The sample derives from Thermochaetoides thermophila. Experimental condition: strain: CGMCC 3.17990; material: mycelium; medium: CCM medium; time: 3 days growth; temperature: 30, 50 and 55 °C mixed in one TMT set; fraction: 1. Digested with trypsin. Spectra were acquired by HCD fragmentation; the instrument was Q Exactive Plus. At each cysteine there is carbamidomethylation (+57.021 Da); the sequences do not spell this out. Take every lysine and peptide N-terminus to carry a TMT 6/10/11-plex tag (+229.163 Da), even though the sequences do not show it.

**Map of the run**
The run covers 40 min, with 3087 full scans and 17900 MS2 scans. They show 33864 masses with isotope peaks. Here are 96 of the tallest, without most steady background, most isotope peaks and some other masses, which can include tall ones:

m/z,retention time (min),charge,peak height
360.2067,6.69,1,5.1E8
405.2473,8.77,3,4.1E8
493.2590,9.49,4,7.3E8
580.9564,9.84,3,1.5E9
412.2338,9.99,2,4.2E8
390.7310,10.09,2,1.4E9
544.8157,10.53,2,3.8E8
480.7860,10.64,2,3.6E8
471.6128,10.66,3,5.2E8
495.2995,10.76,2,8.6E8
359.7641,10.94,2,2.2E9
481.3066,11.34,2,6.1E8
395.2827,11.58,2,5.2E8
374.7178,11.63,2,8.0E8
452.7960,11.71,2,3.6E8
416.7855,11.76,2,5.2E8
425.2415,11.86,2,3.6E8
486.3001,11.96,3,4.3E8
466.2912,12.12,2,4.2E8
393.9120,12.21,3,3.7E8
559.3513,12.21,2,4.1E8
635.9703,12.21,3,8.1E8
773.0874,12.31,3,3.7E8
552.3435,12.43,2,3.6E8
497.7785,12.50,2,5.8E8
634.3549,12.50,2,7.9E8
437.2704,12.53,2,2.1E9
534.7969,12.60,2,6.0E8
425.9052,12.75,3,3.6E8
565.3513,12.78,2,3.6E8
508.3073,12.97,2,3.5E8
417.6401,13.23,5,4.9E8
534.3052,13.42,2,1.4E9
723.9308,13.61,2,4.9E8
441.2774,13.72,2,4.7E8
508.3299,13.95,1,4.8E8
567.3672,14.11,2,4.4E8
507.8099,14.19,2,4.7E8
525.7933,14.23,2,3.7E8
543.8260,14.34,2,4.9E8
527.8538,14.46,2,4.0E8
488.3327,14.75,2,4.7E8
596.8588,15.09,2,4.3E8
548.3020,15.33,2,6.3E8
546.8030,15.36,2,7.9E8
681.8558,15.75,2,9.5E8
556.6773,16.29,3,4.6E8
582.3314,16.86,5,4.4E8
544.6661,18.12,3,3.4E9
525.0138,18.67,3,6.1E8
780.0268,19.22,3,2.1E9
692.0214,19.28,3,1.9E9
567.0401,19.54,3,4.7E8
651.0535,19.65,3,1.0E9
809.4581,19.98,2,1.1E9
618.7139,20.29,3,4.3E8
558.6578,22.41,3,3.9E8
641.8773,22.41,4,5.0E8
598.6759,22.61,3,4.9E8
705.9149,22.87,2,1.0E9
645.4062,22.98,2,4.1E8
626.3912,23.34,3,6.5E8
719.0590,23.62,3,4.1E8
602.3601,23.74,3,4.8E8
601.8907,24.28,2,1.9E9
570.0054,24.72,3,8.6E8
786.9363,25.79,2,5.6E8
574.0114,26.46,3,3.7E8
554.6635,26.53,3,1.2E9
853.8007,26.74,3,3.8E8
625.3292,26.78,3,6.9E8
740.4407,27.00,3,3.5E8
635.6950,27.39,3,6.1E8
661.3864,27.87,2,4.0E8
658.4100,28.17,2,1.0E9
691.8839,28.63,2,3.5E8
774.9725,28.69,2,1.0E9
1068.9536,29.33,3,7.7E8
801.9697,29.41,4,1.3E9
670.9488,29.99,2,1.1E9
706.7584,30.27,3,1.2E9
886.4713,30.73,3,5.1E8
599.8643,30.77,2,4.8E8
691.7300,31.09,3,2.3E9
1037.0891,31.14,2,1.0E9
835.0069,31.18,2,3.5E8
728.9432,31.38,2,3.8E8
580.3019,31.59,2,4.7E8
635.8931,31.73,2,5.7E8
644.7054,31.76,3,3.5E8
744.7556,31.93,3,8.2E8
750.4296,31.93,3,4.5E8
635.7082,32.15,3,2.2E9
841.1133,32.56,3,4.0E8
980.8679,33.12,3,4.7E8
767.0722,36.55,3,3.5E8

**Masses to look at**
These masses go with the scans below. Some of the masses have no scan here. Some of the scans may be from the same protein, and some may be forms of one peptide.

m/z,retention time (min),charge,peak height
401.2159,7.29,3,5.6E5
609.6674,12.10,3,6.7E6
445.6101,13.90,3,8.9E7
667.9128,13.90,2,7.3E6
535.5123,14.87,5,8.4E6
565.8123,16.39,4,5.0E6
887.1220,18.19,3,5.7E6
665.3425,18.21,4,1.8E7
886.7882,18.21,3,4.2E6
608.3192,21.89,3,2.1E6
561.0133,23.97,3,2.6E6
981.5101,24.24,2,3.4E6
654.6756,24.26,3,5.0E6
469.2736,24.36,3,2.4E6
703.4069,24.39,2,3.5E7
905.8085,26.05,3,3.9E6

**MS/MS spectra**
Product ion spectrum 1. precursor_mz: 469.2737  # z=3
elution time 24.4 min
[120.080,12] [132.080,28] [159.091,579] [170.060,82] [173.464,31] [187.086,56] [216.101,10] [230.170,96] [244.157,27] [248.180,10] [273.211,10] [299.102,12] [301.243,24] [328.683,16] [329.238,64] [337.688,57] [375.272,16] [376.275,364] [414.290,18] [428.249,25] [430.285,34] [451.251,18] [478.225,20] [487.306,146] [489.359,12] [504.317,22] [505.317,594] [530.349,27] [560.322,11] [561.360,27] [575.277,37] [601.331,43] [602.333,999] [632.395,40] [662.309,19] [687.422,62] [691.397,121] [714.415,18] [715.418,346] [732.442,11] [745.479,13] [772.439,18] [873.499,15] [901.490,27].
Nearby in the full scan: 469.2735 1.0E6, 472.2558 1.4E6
Ranked matches:
* VTGDLWEK (very strong)
From: DNA-directed RNA polymerases I, II, and III subunit RPABC5 (CTHT_0058280, G0SCS7, Chaetomium thermophilum)
Explained peaks: {"y1 +K": 376.275, "y2 +E": 505.317, "y3 +W": 691.397, "b1 +V": 329.238, "b2 +T": 430.285, "b3 +G": 487.306, "b4 +D": 602.333, "b5 +L": 715.418, "b6 +W": 901.490, "y2-H2O(2+)": 244.157, "y3-NH3(2+)": 337.688, "y5-H2O(2+)": 451.251, "a1": 301.243, "a5": 687.422, "a6": 873.499, "imm W": 159.091, "tag ion": 230.170}

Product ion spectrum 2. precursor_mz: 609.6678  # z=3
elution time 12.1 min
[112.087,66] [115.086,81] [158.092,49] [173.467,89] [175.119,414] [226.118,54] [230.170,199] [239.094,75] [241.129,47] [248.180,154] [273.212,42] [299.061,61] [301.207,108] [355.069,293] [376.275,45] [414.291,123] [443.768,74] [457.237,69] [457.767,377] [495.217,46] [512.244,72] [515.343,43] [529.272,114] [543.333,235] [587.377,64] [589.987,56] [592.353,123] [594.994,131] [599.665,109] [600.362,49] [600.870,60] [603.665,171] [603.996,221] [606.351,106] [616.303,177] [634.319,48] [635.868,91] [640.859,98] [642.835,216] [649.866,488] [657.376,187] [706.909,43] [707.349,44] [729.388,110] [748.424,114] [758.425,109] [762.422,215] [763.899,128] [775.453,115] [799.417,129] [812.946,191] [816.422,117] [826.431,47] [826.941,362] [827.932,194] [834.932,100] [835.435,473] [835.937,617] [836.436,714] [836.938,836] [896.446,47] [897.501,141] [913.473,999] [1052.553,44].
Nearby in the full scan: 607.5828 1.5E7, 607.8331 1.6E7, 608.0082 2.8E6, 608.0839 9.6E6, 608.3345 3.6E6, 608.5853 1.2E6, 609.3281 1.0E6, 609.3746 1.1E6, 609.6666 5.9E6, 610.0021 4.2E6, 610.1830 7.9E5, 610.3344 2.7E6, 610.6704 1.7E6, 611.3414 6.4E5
Ranked matches:
* ALENTRPSISPQER (very strong)
From: Peroxisomal ATPase PEX1 (CTHT_0057230, G0SCH3, Chaetomium thermophilum)
Explained peaks: {"y1 +R": 175.119, "y4 +PQE": 529.272, "y5 +S": 616.303, "y6 +I": 729.388, "y7 +S": 816.422, "y8 +P": 913.473, "y8(2+)": 457.237, "y11(2+) +NTR": 642.835, "y13(2+) +LE": 763.899, "b1 +A": 301.207, "b2 +L": 414.291, "b3 +E": 543.333, "b4 +N": 657.376, "b5 +T": 758.425, "b6(2+) +R": 457.767, "b9(2+) +PSI": 606.351, "b10(2+) +S": 649.866, "b12(2+) +PQ": 762.422, "b13(2+) +E": 826.941, "y1-NH3": 158.092, "y4-NH3": 512.244, "y8-NH3": 896.446, "y9-NH3": 1052.553, "y11-NH3(2+)": 634.319, "b6-NH3": 897.501, "b10-H2O(2+)": 640.859, "a1": 273.212, "a3": 515.343, "prec-H2O(3+)": 603.665, "prec-NH3(3+)": 603.996, "PQ internal": 226.118, "imm R-NH3": 112.087, "tag ion": 230.170}

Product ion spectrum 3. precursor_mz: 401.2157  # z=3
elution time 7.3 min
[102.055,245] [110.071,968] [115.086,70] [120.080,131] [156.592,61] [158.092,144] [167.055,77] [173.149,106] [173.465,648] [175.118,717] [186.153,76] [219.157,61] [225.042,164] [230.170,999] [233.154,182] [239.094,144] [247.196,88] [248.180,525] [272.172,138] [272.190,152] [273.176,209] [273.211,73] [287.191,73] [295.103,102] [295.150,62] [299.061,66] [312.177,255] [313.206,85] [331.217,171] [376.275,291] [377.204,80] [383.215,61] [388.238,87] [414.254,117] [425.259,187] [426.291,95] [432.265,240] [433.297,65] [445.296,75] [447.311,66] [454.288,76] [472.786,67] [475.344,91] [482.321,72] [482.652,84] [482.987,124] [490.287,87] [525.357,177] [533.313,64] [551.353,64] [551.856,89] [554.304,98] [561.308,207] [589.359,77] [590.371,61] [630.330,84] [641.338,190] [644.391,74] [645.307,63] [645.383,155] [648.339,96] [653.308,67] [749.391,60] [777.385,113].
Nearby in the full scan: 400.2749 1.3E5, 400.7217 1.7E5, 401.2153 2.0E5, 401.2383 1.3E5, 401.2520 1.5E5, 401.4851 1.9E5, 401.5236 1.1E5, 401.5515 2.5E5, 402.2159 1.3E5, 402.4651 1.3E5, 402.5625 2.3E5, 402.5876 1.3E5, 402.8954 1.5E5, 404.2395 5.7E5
Ranked matches:
* TTESQ(deam)LHR (very strong)
From: Phospho-2-dehydro-3-deoxyheptonate aldolase (CTHT_0044960, G0S988, Chaetomium thermophilum)
Explained peaks: {"y1 +R": 175.118, "y2 +H": 312.177, "y2(2+)": 156.592, "y3 +L": 425.259, "y4 +Q(deam)": 554.304, "y5 +S": 641.338, "b1 +T": 331.217, "b2 +T": 432.265, "b3 +E": 561.308, "b4 +S": 648.339, "b5 +Q(deam)": 777.385, "y1-NH3": 158.092, "y2-NH3": 295.150, "b2-H2O": 414.254, "b4-H2O": 630.330, "a3": 533.313, "a5": 749.391, "imm E": 102.055, "imm H": 110.071, "tag ion": 230.170}

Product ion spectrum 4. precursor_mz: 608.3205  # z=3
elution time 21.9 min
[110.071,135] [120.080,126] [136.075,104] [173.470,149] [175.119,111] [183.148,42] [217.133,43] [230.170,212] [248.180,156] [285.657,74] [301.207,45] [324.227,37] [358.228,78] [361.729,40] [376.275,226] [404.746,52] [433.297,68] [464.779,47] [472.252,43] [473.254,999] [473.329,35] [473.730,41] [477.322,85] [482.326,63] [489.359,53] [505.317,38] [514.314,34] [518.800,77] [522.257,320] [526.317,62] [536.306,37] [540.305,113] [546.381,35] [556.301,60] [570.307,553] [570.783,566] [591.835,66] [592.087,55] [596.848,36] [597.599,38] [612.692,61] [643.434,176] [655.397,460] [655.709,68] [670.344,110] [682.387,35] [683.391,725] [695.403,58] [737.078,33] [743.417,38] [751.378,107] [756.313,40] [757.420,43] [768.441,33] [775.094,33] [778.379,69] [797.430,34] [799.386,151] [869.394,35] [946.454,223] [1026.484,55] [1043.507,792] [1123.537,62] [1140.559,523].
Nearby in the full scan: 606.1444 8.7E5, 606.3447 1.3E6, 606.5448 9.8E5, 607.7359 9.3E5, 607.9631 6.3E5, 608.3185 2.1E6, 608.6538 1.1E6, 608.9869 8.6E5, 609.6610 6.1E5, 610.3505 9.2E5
Ranked matches:
* AGDPLPPFENHMIR (very strong)
From: Alpha/beta hydrolase fold-3 domain-containing protein (CTHT_0041330, G0SA82, Chaetomium thermophilum)
Explained peaks: {"y1 +R": 175.119, "y4 +HMI": 556.301, "y5 +N": 670.344, "y6 +E": 799.386, "y7 +F": 946.454, "y7(2+)": 473.730, "y8 +P": 1043.507, "y8(2+)": 522.257, "y9 +P": 1140.559, "y9(2+)": 570.783, "b1 +A": 301.207, "b2 +G": 358.228, "b3 +D": 473.254, "b4 +P": 570.307, "b5 +L": 683.391, "y8-NH3": 1026.484, "y9-NH3": 1123.537, "a5": 655.397, "PFENHM internal": 756.313, "imm H": 110.071, "imm F": 120.080, "tag ion": 230.170}

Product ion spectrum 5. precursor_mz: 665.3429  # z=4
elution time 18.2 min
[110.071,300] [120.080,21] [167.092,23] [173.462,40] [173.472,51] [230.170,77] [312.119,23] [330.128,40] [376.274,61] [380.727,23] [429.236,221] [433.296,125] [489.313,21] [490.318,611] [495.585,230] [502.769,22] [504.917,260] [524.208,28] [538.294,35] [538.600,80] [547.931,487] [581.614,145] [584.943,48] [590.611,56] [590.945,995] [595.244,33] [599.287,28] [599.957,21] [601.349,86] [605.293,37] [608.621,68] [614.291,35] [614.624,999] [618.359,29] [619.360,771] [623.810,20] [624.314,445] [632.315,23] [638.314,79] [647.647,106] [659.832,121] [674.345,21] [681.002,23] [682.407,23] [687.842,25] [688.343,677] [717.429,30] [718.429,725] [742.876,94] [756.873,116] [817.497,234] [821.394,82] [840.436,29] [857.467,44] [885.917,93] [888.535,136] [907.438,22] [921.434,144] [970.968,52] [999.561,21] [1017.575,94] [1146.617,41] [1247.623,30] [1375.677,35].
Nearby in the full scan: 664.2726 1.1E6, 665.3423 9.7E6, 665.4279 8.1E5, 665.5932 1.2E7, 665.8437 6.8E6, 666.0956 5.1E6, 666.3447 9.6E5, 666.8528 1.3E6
Ranked matches:
* RLNEDFAGDAGHEEAVVEGGK (very strong)
From: Autophagy-related protein 3 (CTHT_0011910, G0S107, Chaetomium thermophilum)
Explained peaks: {"y1 +K": 376.274, "y2 +G": 433.296, "y3 +G": 490.318, "y4 +E": 619.360, "y5 +V": 718.429, "y6 +V": 817.497, "y7 +A": 888.535, "y8 +E": 1017.575, "y9 +E": 1146.617, "b5": 857.467, "b5(2+)": 429.236, "b6(2+) +F": 502.769, "b7(2+) +A": 538.294, "b9 +GD": 1247.623, "b9(2+)": 624.314, "b10(2+) +A": 659.832, "b11 +G": 1375.677, "b11(2+)": 688.343, "b12(2+) +H": 756.873, "b12(3+)": 504.917, "b13(2+) +E": 821.394, "b13(3+)": 547.931, "b14(2+) +E": 885.917, "b14(3+)": 590.945, "b15(2+) +A": 921.434, "b15(3+)": 614.624, "b16(2+) +V": 970.968, "b16(3+)": 647.647, "y4-H2O": 601.349, "y8-H2O": 999.561, "b5-NH3": 840.436, "EEA-H2O internal": 312.119, "EEA internal": 330.128, "imm H": 110.071, "imm F": 120.080, "tag ion": 230.170}

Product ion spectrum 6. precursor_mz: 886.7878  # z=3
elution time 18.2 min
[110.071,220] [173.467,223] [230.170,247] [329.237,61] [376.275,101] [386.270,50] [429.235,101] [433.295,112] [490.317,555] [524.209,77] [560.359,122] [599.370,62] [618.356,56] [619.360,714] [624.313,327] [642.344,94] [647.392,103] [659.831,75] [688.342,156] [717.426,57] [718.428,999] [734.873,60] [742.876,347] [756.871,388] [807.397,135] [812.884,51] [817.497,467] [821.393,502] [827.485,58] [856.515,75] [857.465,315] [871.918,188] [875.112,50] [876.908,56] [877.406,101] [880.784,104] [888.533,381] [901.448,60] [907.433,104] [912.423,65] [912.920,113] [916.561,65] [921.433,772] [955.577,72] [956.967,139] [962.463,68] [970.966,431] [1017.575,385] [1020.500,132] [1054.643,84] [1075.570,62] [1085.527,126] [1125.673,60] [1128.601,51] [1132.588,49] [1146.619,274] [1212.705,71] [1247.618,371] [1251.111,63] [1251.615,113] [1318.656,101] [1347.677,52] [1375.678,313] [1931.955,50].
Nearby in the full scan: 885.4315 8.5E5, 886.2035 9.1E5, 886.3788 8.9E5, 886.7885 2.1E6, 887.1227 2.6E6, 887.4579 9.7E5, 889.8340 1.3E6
Same neutral mass as scan 5, in a different charge state and at about the same time. Recurring here: that scan's y2, y3, y4, y5, y6, y7, y8 and y9.
Ranked matches:
* RLNEDFAGDAGHEEAVVEGGK (very strong)
From: Autophagy-related protein 3 (CTHT_0011910, G0S107, Chaetomium thermophilum)
Explained peaks: {"y1 +K": 376.275, "y2 +G": 433.295, "y3 +G": 490.317, "y4 +E": 619.360, "y5 +V": 718.428, "y6 +V": 817.497, "y7 +A": 888.533, "y8 +E": 1017.575, "y9 +E": 1146.619, "y10(2+) +H": 642.344, "y16(2+)": 901.448, "b1 +R": 386.270, "b5": 857.465, "b5(2+)": 429.235, "b7 +FA": 1075.570, "b8 +G": 1132.588, "b9 +D": 1247.618, "b9(2+)": 624.313, "b10 +A": 1318.656, "b10(2+)": 659.831, "b11 +G": 1375.678, "b11(2+)": 688.342, "b12(2+) +H": 756.871, "b13(2+) +E": 821.393, "b15(2+) +EA": 921.433, "b16(2+) +V": 970.966, "b17(2+) +V": 1020.500, "y9-H2O": 1128.601, "b13-NH3(2+)": 812.884, "b14-H2O(2+)": 876.908, "b14-NH3(2+)": 877.406, "b15-H2O(2+)": 912.423, "b15-NH3(2+)": 912.920, "a11": 1347.677, "prec-H2O(3+)": 880.784, "imm H": 110.071, "tag ion": 230.170}
Further peaks fit a co-eluting peptide: VAGAATGVVVASPSK/2 at m/z 886.53, with y3 560.359, b5 599.370, y4 647.392, y7 916.561, b9 955.577, b10 1054.643, b11 1125.673, b12 1212.705

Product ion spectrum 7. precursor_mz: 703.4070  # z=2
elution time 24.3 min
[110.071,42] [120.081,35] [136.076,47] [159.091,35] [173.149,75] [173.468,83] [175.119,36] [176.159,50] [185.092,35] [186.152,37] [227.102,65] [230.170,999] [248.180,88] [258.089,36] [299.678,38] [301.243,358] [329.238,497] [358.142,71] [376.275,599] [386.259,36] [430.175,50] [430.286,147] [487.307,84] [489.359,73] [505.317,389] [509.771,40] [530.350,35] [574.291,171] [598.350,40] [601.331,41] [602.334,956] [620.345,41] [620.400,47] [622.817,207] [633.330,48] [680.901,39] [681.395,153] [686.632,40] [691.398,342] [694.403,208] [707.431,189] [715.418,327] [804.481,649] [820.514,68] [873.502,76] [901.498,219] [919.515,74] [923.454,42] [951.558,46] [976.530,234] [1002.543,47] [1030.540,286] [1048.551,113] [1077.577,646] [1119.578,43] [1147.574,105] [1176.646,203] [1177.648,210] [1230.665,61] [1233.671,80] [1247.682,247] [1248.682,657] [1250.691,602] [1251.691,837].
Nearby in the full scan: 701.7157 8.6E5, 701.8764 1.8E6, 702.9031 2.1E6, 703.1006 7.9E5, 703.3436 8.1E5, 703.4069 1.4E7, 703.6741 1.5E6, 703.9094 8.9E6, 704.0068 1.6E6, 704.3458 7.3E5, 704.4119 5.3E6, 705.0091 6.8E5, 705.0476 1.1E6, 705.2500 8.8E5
The same neutral mass as scan 1, at another charge and at about the same time. Shared peaks include scan 1's b2, b3, b4, b5, b6, y1, y2 and y3.
Ranked matches:
* VTGDLWEK (very strong)
From: DNA-directed RNA polymerases I, II, and III subunit RPABC5 (CTHT_0058280, G0SCS7, Chaetomium thermophilum)
Explained peaks: {"y1 +K": 376.275, "y2 +E": 505.317, "y3 +W": 691.398, "y4 +L": 804.481, "y5 +D": 919.515, "y6 +G": 976.530, "y7 +T": 1077.577, "b1 +V": 329.238, "b2 +T": 430.286, "b3 +G": 487.307, "b4 +D": 602.334, "b5 +L": 715.418, "b6 +W": 901.498, "b7 +E": 1030.540, "a1": 301.243, "a6": 873.502, "a7": 1002.543, "prec-H2O(2+)": 694.403, "imm W": 159.091, "tag ion": 230.170}

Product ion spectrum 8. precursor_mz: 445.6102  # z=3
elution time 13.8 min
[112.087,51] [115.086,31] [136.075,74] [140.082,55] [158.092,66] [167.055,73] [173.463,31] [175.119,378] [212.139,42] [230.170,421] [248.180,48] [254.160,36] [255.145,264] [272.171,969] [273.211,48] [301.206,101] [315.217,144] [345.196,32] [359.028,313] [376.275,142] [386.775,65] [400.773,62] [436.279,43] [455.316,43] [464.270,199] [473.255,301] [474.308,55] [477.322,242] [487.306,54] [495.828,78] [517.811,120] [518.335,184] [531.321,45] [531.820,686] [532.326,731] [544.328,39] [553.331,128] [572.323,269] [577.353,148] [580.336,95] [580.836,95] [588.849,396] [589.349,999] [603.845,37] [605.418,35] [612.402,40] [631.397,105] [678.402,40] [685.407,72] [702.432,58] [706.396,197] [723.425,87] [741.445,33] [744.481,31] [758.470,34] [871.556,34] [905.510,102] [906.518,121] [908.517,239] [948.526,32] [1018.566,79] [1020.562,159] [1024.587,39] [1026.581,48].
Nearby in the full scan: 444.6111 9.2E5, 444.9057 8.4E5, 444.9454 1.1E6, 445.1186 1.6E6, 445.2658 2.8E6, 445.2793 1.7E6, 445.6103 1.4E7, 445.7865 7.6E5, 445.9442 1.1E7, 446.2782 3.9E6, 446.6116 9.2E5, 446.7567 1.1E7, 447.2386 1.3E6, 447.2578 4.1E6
Ranked matches:
* AYLEKPR (very strong)
From: Phospho-2-dehydro-3-deoxyheptonate aldolase (CTHT_0044960, G0S988, Chaetomium thermophilum)
Explained peaks: {"y1 +R": 175.119, "y2 +P": 272.171, "y3(2+) +K": 315.217, "y4 +E": 758.470, "y5 +L": 871.556, "y5(2+)": 436.279, "y6(2+) +Y": 517.811, "b1 +A": 301.206, "b2 +Y": 464.270, "b3 +L": 577.353, "b4 +E": 706.396, "b5(2+) +K": 532.326, "y1-NH3": 158.092, "y2-H2O": 254.160, "y2-NH3": 255.145, "y3-NH3": 612.402, "y4-NH3": 741.445, "a1": 273.211, "a4": 678.402, "imm R-NH3": 112.087, "imm Y": 136.075, "tag ion": 230.170}

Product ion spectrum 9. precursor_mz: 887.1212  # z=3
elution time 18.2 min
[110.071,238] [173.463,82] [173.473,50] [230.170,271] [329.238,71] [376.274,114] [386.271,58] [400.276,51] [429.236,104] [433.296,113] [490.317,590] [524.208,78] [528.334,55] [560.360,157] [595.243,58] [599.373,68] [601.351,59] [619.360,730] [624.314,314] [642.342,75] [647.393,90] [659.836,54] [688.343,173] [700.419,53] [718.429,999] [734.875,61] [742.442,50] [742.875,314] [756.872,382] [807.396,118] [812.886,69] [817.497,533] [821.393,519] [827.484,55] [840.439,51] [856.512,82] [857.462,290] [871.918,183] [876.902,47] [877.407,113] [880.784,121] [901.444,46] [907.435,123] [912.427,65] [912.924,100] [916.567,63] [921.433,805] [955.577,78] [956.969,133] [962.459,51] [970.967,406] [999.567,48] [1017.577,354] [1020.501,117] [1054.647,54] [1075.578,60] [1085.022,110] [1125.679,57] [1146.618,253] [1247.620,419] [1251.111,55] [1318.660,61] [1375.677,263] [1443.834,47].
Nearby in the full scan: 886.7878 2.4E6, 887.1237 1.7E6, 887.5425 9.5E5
Ranked matches:
* RLNEDFAGDAGHEEAVVEGGK selected as M+1 (very strong)
From: Autophagy-related protein 3 (CTHT_0011910, G0S107, Chaetomium thermophilum)
Explained peaks: {"y1 +K": 376.274, "y2 +G": 433.296, "y3 +G": 490.317, "y4 +E": 619.360, "y5 +V": 718.429, "y6 +V": 817.497, "y8 +EA": 1017.577, "y9 +E": 1146.618, "y10(2+) +H": 642.342, "y16(2+)": 901.444, "b1 +R": 386.271, "b4 +LNE": 742.442, "b5 +D": 857.462, "b5(2+)": 429.236, "b7 +FA": 1075.578, "b9 +GD": 1247.620, "b9(2+)": 624.314, "b10 +A": 1318.660, "b10(2+)": 659.836, "b11 +G": 1375.677, "b11(2+)": 688.343, "b12(2+) +H": 756.872, "b13(2+) +E": 821.393, "b15(2+) +EA": 921.433, "b16(2+) +V": 970.967, "b17(2+) +V": 1020.501, "b18(2+) +E": 1085.022, "y4-H2O": 601.351, "y5-H2O": 700.419, "y8-H2O": 999.567, "b5-NH3": 840.439, "b13-NH3(2+)": 812.886, "b14-H2O(2+)": 876.902, "b14-NH3(2+)": 877.407, "b15-H2O(2+)": 912.427, "b15-NH3(2+)": 912.924, "b16-NH3(2+)": 962.459, "prec-H2O(3+)": 880.784, "imm H": 110.071, "tag ion": 230.170}

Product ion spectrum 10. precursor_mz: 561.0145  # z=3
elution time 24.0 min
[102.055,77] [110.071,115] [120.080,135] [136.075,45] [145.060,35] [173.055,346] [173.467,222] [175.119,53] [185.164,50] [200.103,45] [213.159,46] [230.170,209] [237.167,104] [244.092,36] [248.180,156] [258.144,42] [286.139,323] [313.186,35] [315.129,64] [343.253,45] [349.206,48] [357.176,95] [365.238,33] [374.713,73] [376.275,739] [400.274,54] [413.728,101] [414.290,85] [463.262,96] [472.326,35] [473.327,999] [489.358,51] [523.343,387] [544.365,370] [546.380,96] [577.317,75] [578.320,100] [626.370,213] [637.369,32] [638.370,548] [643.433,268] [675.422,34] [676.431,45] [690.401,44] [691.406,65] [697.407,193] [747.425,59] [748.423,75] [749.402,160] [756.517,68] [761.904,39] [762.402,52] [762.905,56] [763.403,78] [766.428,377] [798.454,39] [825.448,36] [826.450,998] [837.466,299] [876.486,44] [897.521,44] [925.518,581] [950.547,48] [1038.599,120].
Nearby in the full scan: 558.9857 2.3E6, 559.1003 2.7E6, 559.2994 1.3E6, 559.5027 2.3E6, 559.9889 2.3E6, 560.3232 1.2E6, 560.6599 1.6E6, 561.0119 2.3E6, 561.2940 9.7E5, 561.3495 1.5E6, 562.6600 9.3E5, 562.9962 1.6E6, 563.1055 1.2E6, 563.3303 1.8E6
Ranked matches:
* IAPDAEVIVAPK (very strong)
From: Peroxisomal ATPase PEX1 (CTHT_0057230, G0SCH3, Chaetomium thermophilum)
Explained peaks: {"y1 +K": 376.275, "y2 +P": 473.327, "y2(2+)": 237.167, "y3 +A": 544.365, "y4 +V": 643.433, "y5 +I": 756.517, "b1 +I": 343.253, "b2 +A": 414.290, "b4 +PD": 626.370, "b5 +A": 697.407, "b6 +E": 826.450, "b7 +V": 925.518, "b8 +I": 1038.599, "a6": 798.454, "a7": 897.521, "VI-CO internal": 185.164, "VI internal": 213.159, "imm E": 102.055, "tag ion": 230.170}

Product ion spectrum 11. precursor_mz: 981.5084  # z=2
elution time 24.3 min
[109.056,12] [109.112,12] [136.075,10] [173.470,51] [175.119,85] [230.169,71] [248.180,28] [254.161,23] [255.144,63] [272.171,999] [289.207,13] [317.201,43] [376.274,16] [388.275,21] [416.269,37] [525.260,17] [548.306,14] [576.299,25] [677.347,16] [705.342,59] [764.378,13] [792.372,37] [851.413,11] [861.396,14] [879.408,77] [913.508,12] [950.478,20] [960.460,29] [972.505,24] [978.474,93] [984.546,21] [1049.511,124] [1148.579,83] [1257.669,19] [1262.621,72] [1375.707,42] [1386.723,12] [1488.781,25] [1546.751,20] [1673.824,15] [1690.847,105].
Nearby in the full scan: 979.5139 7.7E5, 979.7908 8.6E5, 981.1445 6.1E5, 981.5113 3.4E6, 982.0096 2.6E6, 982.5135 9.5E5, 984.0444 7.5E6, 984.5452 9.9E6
Ranked matches:
* SVCESSVAVNILSDPR (very strong)
From: Uncharacterized protein (CTHT_0040850, G0SA34, Chaetomium thermophilum)
Explained peaks: {"y1 +R": 175.119, "y2 +P": 272.171, "y8": 913.508, "y9 +A": 984.546, "y12 +SSV": 1257.669, "y13 +E": 1386.723, "y14 +C": 1546.751, "b1 +S": 317.201, "b2 +V": 416.269, "b3 +C": 576.299, "b4 +E": 705.342, "b5 +S": 792.372, "b6 +S": 879.408, "b7 +V": 978.474, "b8 +A": 1049.511, "b9 +V": 1148.579, "b10 +N": 1262.621, "b11 +I": 1375.707, "b12 +L": 1488.781, "b14 +SD": 1690.847, "y2-H2O": 254.161, "y2-NH3": 255.144, "b6-H2O": 861.396, "b7-H2O": 960.460, "b14-NH3": 1673.824, "a1": 289.207, "a2": 388.275, "a3": 548.306, "a4": 677.347, "a5": 764.378, "a6": 851.413, "a7": 950.478, "prec-H2O(2+)": 972.505, "tag ion": 230.169}

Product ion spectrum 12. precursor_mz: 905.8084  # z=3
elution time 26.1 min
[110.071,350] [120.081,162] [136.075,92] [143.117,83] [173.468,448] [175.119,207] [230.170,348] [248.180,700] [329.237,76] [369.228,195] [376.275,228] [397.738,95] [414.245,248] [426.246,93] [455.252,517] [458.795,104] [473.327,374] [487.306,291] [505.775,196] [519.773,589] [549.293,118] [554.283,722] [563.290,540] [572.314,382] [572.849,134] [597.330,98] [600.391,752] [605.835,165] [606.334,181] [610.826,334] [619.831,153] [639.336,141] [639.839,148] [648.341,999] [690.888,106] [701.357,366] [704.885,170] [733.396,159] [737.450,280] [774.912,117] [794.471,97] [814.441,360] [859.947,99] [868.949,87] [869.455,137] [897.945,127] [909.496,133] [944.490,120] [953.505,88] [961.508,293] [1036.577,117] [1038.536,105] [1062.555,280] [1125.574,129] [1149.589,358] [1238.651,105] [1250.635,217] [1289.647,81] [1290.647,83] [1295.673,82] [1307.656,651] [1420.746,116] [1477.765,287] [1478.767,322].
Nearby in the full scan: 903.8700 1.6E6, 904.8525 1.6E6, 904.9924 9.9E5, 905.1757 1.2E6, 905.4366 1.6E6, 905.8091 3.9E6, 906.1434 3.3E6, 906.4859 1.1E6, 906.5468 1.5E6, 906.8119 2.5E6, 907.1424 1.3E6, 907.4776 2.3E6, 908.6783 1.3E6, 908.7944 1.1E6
Ranked matches:
* GTVLHGDESLGLGTSTFLEGTPAAR (very strong)
From: Protein PAL1 (CTHT_0007960, G0RZX4, Chaetomium thermophilum)
Explained peaks: {"y1 +R": 175.119, "y4 +PAA": 414.245, "y6 +GT": 572.314, "y7 +E": 701.357, "y8 +L": 814.441, "y9 +F": 961.508, "y10 +T": 1062.555, "y11 +S": 1149.589, "y12 +T": 1250.635, "y13 +G": 1307.656, "y14 +L": 1420.746, "y15 +G": 1477.765, "b3 +GTV": 487.306, "b4 +L": 600.391, "b5 +H": 737.450, "b5(2+)": 369.228, "b6 +G": 794.471, "b6(2+)": 397.738, "b7 +D": 909.496, "b7(2+)": 455.252, "b8 +E": 1038.536, "b8(2+)": 519.773, "b9 +S": 1125.574, "b9(2+)": 563.290, "b10 +L": 1238.651, "b10(2+)": 619.831, "b11 +G": 1295.673, "b11(2+)": 648.341, "b12(2+) +L": 704.885, "b13(2+) +G": 733.396, "y9-NH3": 944.490, "y13-H2O": 1289.647, "b9-H2O(2+)": 554.283, "b10-H2O(2+)": 610.826, "b11-H2O(2+)": 639.336, "b14-H2O(2+)": 774.912, "b16-H2O(2+)": 868.949, "imm H": 110.071, "imm F": 120.081, "tag ion": 230.170, "b11-H2O(2+) isotope": 639.839, "b16-H2O(2+) isotope": 869.455, "y13-H2O isotope": 1290.647, "y15 isotope": 1478.767}

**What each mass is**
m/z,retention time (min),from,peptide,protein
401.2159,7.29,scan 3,TTESQ(deam)LHR,Phospho-2-dehydro-3-deoxyheptonate aldolase (G0S988)
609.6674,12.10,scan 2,ALENTRPSISPQER,Peroxisomal ATPase PEX1 (G0SCH3)
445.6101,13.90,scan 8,AYLEKPR,Phospho-2-dehydro-3-deoxyheptonate aldolase (G0S988)
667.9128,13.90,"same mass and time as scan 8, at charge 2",AYLEKPR,Phospho-2-dehydro-3-deoxyheptonate aldolase (G0S988)
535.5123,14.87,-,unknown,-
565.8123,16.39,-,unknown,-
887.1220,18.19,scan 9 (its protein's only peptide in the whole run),RLNEDFAGDAGHEEAVVEGGK selected as M+1,Autophagy-related protein 3 (G0S107) (rests on one peptide)
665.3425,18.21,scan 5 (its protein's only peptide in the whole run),RLNEDFAGDAGHEEAVVEGGK,Autophagy-related protein 3 (G0S107) (rests on one peptide)
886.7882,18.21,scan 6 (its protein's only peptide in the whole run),RLNEDFAGDAGHEEAVVEGGK,Autophagy-related protein 3 (G0S107) (rests on one peptide)
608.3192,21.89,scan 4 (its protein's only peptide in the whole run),AGDPLPPFENHMIR,Alpha/beta hydrolase fold-3 domain-containing protein (G0SA82) (rests on one peptide)
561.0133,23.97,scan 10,IAPDAEVIVAPK,Peroxisomal ATPase PEX1 (G0SCH3)
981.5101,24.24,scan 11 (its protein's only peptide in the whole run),SVCESSVAVNILSDPR,Uncharacterized protein (G0SA34) (rests on one peptide)
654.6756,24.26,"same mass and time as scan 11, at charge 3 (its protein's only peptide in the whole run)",SVCESSVAVNILSDPR,Uncharacterized protein (G0SA34) (rests on one peptide)
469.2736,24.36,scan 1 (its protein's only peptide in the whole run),VTGDLWEK,"DNA-directed RNA polymerases I, II, and III subunit RPABC5 (G0SCS7) (rests on one peptide)"
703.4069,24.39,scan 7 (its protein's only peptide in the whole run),VTGDLWEK,"DNA-directed RNA polymerases I, II, and III subunit RPABC5 (G0SCS7) (rests on one peptide)"
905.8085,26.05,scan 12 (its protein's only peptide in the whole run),GTVLHGDESLGLGTSTFLEGTPAAR,Protein PAL1 (G0RZX4) (rests on one peptide)

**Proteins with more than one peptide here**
- Scans 2 and 10: 2 peptides of Peroxisomal ATPase PEX1 (CTHT_0057230, G0SCH3, Chaetomium thermophilum). These scans cover residues 215-226 and 1219-1232 of its 1266 residues.
- Scans 3 and 8: 2 peptides of Phospho-2-dehydro-3-deoxyheptonate aldolase (CTHT_0044960, G0S988, Chaetomium thermophilum). These scans cover residues 99-105 and 172-179 of its 377 residues.